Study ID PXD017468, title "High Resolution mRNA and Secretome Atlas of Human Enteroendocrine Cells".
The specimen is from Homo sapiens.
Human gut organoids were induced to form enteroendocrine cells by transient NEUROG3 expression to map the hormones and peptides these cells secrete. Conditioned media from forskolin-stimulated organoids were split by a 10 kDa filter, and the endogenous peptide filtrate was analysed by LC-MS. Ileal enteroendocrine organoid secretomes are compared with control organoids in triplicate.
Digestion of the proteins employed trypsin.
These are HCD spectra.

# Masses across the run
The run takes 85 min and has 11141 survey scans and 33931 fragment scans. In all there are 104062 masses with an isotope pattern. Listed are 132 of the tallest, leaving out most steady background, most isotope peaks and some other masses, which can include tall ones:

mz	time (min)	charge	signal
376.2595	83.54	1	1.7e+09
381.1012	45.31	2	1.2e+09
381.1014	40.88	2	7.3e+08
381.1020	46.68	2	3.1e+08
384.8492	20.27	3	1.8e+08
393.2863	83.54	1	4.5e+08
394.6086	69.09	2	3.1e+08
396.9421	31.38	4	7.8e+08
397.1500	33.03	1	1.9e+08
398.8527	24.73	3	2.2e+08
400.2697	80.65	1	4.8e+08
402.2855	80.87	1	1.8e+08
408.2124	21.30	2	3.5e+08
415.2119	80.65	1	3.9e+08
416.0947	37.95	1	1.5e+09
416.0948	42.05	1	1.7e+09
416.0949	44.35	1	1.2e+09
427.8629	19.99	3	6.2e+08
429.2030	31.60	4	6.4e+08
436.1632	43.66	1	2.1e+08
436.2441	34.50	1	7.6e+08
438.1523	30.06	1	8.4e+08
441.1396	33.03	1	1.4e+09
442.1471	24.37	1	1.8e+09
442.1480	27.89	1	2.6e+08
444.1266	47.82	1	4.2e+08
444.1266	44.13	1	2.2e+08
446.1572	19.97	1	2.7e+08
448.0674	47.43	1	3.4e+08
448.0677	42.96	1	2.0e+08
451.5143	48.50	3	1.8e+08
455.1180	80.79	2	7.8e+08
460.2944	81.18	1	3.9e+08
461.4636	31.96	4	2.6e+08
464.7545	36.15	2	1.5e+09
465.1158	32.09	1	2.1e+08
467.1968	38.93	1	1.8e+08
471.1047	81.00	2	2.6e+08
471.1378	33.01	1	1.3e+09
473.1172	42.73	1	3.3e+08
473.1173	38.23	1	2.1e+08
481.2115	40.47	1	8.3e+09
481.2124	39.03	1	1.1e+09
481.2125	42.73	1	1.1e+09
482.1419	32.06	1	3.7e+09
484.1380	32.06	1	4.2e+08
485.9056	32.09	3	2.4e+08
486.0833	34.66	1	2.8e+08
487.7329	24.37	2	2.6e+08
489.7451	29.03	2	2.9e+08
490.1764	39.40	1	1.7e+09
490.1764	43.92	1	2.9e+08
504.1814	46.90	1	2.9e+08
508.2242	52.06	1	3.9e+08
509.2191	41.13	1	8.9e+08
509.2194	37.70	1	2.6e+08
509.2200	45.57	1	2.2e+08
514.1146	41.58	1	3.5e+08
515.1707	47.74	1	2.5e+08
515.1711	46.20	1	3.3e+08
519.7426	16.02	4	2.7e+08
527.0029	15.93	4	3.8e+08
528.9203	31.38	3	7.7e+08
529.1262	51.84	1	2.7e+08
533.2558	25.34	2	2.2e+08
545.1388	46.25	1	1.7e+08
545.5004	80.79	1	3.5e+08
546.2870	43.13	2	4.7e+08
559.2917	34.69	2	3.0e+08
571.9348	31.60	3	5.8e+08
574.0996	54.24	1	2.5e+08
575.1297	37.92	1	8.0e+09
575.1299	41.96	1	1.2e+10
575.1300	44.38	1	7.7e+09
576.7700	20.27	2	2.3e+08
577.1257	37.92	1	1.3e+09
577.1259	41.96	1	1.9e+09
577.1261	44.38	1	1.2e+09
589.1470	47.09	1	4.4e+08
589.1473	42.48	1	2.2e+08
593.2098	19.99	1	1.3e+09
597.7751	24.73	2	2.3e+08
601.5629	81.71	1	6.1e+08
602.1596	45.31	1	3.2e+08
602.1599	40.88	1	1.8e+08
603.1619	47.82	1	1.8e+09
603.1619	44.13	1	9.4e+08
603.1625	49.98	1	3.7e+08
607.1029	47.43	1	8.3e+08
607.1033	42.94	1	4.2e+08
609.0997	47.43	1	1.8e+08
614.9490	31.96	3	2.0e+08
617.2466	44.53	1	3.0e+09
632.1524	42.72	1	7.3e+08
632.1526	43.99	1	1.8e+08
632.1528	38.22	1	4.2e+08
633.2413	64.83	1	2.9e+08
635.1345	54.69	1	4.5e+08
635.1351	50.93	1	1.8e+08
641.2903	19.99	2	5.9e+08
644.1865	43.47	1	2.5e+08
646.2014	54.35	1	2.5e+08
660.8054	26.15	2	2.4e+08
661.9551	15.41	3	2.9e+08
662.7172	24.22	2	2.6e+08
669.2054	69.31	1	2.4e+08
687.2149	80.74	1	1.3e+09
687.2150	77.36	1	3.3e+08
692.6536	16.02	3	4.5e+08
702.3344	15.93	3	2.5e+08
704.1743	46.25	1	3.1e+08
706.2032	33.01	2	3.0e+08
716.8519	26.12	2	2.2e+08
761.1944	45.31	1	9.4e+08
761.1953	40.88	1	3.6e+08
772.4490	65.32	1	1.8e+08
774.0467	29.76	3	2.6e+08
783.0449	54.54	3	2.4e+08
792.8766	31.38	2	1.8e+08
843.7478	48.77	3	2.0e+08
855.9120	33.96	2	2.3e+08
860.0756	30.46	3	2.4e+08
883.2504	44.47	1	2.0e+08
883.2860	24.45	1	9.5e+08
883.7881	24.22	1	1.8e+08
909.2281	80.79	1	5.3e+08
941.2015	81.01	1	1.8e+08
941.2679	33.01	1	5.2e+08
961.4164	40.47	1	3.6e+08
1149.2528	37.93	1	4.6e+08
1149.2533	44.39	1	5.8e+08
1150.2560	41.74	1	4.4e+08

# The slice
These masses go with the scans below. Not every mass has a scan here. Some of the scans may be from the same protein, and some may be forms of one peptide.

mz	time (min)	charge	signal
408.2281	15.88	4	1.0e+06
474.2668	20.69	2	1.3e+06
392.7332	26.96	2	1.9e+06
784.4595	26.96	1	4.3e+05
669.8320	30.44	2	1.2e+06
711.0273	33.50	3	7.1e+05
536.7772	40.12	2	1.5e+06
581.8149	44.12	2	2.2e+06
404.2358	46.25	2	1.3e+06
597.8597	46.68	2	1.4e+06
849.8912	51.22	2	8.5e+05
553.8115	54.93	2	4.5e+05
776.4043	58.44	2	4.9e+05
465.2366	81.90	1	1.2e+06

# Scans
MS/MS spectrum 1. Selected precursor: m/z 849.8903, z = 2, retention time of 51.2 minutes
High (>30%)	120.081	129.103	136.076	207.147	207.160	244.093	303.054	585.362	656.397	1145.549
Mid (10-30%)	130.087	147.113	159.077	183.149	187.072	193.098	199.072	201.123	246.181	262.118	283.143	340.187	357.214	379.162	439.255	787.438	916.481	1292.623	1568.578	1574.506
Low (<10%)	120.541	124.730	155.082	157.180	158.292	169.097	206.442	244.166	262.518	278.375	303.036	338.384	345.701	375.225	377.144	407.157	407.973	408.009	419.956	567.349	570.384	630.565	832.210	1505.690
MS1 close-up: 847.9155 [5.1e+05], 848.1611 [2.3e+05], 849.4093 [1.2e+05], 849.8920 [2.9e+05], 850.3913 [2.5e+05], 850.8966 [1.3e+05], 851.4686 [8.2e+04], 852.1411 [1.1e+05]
Ion assignments: 147.113 -> y1 | 246.181 -> y2 | 375.225 -> y3 | 585.362 -> y5 | 656.397 -> y6 | 787.438 -> y7 | 916.481 -> y8 | 1145.549 -> y10 | 1292.623 -> y11 | 187.072 -> b2 | 244.093 -> b3 | 407.157 -> b4 | 129.103 -> y1-H2O | 130.087 -> y1-NH3 | 357.214 -> y3-H2O | 567.349 -> y5-H2O | 159.077 -> a2 | 379.162 -> a4 | 169.097 -> internal AP | 262.118 -> internal FN | 340.187 -> internal PIE | 377.144 -> internal FND | 439.255 -> internal PIEV | 120.081 -> F immonium | 136.076 -> Y immonium
Proposed peptides: {"DAGYFNDEMAPIEVK": "99%"}

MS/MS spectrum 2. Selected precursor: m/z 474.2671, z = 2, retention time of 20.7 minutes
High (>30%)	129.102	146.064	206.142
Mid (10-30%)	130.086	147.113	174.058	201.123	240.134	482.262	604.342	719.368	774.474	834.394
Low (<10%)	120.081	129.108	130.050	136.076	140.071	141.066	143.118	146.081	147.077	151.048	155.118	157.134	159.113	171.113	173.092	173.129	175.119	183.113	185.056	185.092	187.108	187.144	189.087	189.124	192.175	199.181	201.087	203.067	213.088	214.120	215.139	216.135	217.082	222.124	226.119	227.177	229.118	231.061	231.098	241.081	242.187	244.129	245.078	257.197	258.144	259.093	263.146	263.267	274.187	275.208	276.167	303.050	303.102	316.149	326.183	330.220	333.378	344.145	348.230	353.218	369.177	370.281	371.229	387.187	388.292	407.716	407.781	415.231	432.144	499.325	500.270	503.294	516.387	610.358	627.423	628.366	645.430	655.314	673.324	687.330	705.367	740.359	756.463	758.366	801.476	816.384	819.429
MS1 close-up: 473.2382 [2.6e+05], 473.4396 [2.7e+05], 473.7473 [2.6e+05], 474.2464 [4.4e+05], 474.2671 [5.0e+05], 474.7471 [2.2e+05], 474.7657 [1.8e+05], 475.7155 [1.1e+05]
Ion assignments: 147.113 -> y1 | 275.208 -> y2 | 388.292 -> y3 | 516.387 -> y4 | 645.430 -> y5 | 774.474 -> y6 | 174.058 -> b1 | 303.102 -> b2 | 432.144 -> b3 | 673.324 -> b5 | 129.102 -> y1-H2O | 130.086 -> y1-NH3 | 257.197 -> y2-H2O | 370.281 -> y3-H2O | 627.423 -> y5-H2O | 756.463 -> y6-H2O | 655.314 -> b5-H2O | 146.064 -> a1 | 353.218 -> internal EKL-H2O | 369.177 -> internal EEK-H2O | 371.229 -> internal EKL | 387.187 -> internal EEK | 499.325 -> internal EKLK | 500.270 -> internal EEKL
Proposed peptides: {"[Acetyl]-MEEKLKK": "99%"}

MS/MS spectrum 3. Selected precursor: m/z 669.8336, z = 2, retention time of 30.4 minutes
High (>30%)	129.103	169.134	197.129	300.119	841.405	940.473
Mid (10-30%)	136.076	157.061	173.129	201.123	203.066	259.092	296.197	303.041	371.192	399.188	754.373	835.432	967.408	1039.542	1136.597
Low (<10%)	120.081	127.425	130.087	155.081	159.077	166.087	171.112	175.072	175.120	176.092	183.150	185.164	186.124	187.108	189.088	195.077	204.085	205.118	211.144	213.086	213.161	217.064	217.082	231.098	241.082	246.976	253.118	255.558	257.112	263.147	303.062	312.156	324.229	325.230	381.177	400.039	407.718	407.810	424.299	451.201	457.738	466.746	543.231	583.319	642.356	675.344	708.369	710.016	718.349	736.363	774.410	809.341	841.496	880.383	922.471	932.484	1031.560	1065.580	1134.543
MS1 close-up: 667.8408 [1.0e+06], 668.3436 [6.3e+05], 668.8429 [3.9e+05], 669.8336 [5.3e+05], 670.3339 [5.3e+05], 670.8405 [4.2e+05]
Ion assignments: 205.118 -> y2 | 754.373 -> y6 | 841.405 -> y7 | 940.473 -> y8 | 1039.542 -> y9 | 1136.597 -> y10 | 203.066 -> b2 | 300.119 -> b3 | 399.188 -> b4 | 1134.543 -> b10 | 187.108 -> y2-H2O | 736.363 -> y6-H2O | 922.471 -> y8-H2O | 381.177 -> b4-H2O | 175.072 -> a2 | 371.192 -> a4 | 296.197 -> internal PVV | 312.156 -> internal DPV | 136.076 -> Y immonium
Proposed peptides: {"SDPVVSYRETVS": "99%"}

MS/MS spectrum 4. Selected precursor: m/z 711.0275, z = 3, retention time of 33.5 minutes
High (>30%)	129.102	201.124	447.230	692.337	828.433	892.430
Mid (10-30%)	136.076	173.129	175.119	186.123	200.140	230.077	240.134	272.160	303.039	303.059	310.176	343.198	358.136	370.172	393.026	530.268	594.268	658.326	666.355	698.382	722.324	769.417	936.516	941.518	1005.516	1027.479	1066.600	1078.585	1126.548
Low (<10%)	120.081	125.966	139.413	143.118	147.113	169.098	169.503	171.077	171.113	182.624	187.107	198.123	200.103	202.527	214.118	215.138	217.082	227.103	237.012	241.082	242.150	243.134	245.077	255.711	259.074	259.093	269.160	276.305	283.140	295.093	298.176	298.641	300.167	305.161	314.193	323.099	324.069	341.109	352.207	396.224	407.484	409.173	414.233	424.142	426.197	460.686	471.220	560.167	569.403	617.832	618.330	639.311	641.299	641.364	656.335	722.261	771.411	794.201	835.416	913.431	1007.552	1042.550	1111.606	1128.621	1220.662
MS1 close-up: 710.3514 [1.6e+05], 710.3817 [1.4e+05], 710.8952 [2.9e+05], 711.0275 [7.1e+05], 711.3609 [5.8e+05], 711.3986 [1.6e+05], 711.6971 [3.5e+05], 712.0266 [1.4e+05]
Ion assignments: 175.119 -> y1 | 447.230 -> y4 | 594.268 -> y5 | 722.324 -> y6 | 835.416 -> y7 | 892.430 -> y8 | 1005.516 -> y9 | 230.077 -> b2 | 358.136 -> b3 | 471.220 -> b4 | 913.431 -> b8 | 1027.479 -> b9 | 1126.548 -> b10 | 530.268 -> y5-CH4SO | 658.326 -> y6-CH4SO | 771.411 -> y7-CH4SO | 828.433 -> y8-CH4SO | 941.518 -> y9-CH4SO | 341.109 -> b3-NH3 | 300.167 -> internal GKN
Proposed peptides: {"DNQLQEGKNVIGLQM[Oxidation]GTNR": "99%"}

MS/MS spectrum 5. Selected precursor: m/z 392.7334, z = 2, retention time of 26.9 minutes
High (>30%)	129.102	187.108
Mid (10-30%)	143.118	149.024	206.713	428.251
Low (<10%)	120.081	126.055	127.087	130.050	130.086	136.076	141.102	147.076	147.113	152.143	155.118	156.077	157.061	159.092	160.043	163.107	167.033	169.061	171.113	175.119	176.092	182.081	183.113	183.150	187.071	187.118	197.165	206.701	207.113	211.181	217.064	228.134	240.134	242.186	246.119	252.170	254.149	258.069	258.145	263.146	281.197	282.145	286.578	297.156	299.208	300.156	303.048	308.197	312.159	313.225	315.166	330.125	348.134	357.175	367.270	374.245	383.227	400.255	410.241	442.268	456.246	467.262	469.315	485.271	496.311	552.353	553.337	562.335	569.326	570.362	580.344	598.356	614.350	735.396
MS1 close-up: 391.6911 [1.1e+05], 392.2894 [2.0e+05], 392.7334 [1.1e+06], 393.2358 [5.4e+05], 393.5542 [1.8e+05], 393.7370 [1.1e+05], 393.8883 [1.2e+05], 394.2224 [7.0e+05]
Ion assignments: 187.108 -> y2 | 614.350 -> y6 | 171.113 -> b2 | 299.208 -> b3 | 428.251 -> b4 | 485.271 -> b5 | 598.356 -> b6 | 281.197 -> b3-H2O | 410.241 -> b4-H2O | 467.262 -> b5-H2O | 580.344 -> b6-H2O | 143.118 -> a2 | 400.255 -> a4 | 570.362 -> a6 | 169.061 -> internal EG-H2O | 187.071 -> internal EG | 240.134 -> internal KE-H2O | 242.186 -> internal LK | 258.145 -> internal KE | 282.145 -> internal EGI-H2O | 297.156 -> internal KEG-H2O | 300.156 -> internal EGI | 315.166 -> internal KEG
Proposed peptides: {"GLKEGIPA": "90%"}

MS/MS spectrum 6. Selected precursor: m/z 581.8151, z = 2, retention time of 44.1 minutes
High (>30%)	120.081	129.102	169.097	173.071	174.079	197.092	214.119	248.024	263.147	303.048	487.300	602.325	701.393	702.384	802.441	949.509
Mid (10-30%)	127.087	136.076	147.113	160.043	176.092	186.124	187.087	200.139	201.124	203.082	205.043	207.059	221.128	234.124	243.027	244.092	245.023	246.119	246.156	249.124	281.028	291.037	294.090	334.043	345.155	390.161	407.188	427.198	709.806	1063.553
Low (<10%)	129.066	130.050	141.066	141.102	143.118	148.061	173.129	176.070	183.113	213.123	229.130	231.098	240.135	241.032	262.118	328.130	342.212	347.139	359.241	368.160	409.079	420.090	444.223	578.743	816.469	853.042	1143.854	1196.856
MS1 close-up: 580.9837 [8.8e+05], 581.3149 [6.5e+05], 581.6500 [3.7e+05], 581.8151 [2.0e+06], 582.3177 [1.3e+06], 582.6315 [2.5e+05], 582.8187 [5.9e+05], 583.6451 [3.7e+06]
Ion assignments: 246.156 -> y2 | 359.241 -> y3 | 487.300 -> y4 | 602.325 -> y5 | 701.393 -> y6 | 802.441 -> y7 | 949.509 -> y8 | 1063.553 -> y9 | 214.119 -> b2 | 229.130 -> y2-NH3 | 342.212 -> y3-NH3 | 197.092 -> b2-NH3 | 444.223 -> b4-H2O | 186.124 -> a2 | 173.129 -> internal TV-CO | 183.113 -> internal TV-H2O | 201.124 -> internal TV | 221.128 -> internal FT-CO | 234.124 -> internal NF-CO | 244.092 -> internal DQ | 249.124 -> internal FT | 262.118 -> internal NF | 120.081 -> F immonium
Proposed peptides: {"VNFTVDQIRA": "99%"}

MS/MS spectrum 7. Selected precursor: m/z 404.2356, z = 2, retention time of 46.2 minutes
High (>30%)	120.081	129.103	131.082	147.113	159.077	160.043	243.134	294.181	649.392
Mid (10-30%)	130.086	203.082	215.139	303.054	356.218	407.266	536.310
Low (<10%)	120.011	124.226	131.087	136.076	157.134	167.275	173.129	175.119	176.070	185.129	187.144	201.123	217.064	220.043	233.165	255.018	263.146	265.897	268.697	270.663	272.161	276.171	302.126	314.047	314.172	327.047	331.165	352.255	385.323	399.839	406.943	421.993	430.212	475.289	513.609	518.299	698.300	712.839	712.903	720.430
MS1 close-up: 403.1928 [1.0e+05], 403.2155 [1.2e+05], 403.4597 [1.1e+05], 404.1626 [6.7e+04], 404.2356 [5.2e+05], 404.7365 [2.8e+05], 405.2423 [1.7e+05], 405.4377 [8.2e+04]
Ion assignments: 147.113 -> y1 | 294.181 -> y2 | 407.266 -> y3 | 536.310 -> y4 | 649.392 -> y5 | 720.430 -> y6 | 159.077 -> b2 | 272.161 -> b3 | 129.103 -> y1-H2O | 130.086 -> y1-NH3 | 276.171 -> y2-H2O | 518.299 -> y4-H2O | 131.082 -> a2 | 157.134 -> internal AL-CO | 185.129 -> internal AL | 215.139 -> internal LE-CO | 243.134 -> internal LE | 314.172 -> internal ALE | 356.218 -> internal LEI | 120.081 -> F immonium
Proposed peptides: {"SALEIFK": "99%"}

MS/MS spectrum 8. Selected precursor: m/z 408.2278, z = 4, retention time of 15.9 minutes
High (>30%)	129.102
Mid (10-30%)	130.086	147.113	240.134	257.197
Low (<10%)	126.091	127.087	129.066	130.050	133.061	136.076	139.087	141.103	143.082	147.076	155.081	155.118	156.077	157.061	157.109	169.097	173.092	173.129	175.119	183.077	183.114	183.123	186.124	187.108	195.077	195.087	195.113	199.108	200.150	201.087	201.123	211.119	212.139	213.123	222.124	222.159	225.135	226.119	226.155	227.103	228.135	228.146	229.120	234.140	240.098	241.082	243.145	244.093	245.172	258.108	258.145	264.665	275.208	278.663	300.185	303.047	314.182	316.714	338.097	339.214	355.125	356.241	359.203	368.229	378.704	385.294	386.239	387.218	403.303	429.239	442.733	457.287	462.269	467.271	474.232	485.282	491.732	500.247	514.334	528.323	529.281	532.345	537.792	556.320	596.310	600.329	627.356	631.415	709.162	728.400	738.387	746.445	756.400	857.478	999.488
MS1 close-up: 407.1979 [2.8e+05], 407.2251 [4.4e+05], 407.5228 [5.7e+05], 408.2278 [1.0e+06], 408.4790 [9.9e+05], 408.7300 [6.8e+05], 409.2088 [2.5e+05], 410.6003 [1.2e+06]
Ion assignments: 175.119 -> y1 | 387.218 -> y6^2 | 537.792 -> y9^2 | 143.082 -> b2 | 258.108 -> b3 | 229.120 -> b5^2 | 556.320 -> b6 | 278.663 -> b6^2 | 627.356 -> b7 | 314.182 -> b7^2 | 857.478 -> b9 | 429.239 -> b9^2 | 728.400 -> b14^2 | 157.109 -> y1-H2O | 368.229 -> y3-NH3 | 756.400 -> y6-NH3 | 378.704 -> y6-NH3^2 | 529.281 -> y9-NH3^2 | 240.098 -> b3-H2O
Proposed peptides: {"AADKAVAMVMKEIPR": "85%", "something unlisted": "15%"}

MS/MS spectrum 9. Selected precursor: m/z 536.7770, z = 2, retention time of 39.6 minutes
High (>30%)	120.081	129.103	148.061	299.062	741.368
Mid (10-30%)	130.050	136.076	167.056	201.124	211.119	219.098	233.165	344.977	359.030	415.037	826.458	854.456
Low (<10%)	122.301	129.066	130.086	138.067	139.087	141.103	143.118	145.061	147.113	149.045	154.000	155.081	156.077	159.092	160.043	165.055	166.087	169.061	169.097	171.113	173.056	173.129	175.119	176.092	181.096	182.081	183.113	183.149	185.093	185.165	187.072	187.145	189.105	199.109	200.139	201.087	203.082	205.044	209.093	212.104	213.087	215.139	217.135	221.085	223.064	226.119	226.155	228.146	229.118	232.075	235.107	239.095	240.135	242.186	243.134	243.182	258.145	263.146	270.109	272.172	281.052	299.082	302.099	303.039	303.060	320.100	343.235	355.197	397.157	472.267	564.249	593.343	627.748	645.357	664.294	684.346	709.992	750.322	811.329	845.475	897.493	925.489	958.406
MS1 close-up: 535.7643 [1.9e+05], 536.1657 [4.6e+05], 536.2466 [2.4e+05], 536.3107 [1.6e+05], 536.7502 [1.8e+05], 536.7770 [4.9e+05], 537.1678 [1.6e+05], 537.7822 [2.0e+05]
Ion assignments: 148.061 -> y1 | 219.098 -> y2 | 228.146 -> b2 | 472.267 -> b4 | 684.346 -> b6 | 741.368 -> b7 | 854.456 -> b8 | 925.489 -> b9 | 130.050 -> y1-H2O | 201.087 -> y2-H2O | 211.119 -> b2-NH3 | 826.458 -> a8 | 897.493 -> a9 | 270.109 -> internal PDG | 120.081 -> F immonium
Proposed peptides: {"ARPFPDGLAE": "99%"}

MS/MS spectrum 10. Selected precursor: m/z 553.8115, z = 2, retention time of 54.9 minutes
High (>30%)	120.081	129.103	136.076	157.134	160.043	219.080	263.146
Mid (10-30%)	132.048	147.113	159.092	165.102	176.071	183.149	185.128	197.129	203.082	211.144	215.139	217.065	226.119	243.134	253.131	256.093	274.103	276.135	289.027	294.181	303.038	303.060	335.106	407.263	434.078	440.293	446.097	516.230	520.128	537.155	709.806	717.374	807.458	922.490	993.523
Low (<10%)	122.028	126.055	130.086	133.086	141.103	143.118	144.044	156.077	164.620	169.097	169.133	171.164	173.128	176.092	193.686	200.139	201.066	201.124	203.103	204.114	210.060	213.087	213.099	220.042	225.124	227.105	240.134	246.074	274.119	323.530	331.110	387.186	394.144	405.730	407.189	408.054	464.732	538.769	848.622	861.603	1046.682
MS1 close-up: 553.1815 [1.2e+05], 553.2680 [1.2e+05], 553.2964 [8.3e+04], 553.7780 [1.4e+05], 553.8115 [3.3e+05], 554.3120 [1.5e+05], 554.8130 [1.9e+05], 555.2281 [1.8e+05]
Compared with scan 7, the neutral mass is about 299.15 Da heavier. Shared peaks include scan 7's y1, y2 and y3.
Ion assignments: 147.113 -> y1 | 294.181 -> y2 | 407.263 -> y3 | 807.458 -> y7 | 922.490 -> y8 | 993.523 -> y9 | 185.128 -> b2 | 387.186 -> b4 | 129.103 -> y1-H2O | 130.086 -> y1-NH3 | 157.134 -> a2 | 256.093 -> internal ADS-H2O | 274.103 -> internal ADS | 120.081 -> F immonium
Proposed peptides: {"LADSALEIFK": "95%"}

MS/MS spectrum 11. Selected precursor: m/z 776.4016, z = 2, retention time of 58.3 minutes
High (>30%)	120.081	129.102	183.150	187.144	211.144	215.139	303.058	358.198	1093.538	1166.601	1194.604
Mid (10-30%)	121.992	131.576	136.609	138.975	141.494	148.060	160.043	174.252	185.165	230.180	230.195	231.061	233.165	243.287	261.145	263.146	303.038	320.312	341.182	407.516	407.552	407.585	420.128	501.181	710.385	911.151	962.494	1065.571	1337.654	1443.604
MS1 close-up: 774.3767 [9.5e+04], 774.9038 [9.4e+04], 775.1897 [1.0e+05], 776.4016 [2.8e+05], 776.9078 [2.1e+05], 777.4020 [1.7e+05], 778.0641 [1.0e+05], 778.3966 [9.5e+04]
Ion assignments: 148.060 -> y1 | 261.145 -> y2 | 358.198 -> y3 | 962.494 -> y8 | 1093.538 -> y9 | 1337.654 -> y11 | 215.139 -> b2 | 1065.571 -> b9 | 1194.604 -> b10 | 187.144 -> a2 | 1166.601 -> a10
Proposed peptides: {"TILMMGRYVEPIE": "99%"}

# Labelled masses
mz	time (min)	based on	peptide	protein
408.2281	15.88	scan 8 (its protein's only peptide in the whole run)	AADKAVAMVMKEIPR	PEX5L (rests on one peptide)
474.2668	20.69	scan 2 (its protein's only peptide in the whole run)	[Acetyl]-MEEKLKK	AK1 (rests on one peptide)
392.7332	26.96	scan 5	GLKEGIPA	EEF2
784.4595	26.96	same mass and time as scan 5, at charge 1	GLKEGIPA	EEF2
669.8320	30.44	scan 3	SDPVVSYRETVS	EEF2
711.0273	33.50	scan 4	DNQLQEGKNVIGLQM[Oxidation]GTNR	TAGLN2
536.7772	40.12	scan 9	ARPFPDGLAE	EEF2
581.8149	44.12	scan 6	VNFTVDQIRA	EEF2
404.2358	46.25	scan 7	SALEIFK	TGFBI
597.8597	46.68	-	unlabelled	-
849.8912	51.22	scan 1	DAGYFNDEMAPIEVK	ACAA2
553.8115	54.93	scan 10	LADSALEIFK	TGFBI
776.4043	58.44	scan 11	TILMMGRYVEPIE	EEF2
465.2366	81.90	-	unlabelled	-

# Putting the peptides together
- Scans 3, 5, 6, 9 and 11: 5 peptides of Elongation factor 2 (EEF2, P13639). These scans cover residues 2-11, 450-462, 573-584, 606-615 and 843-850 of its 858 residues.
- Scans 7 and 10: 2 peptides of Transforming growth factor-beta-induced protein ig-h3 (TGFBI, Q15582). These scans cover residues 646-655 of its 683 residues.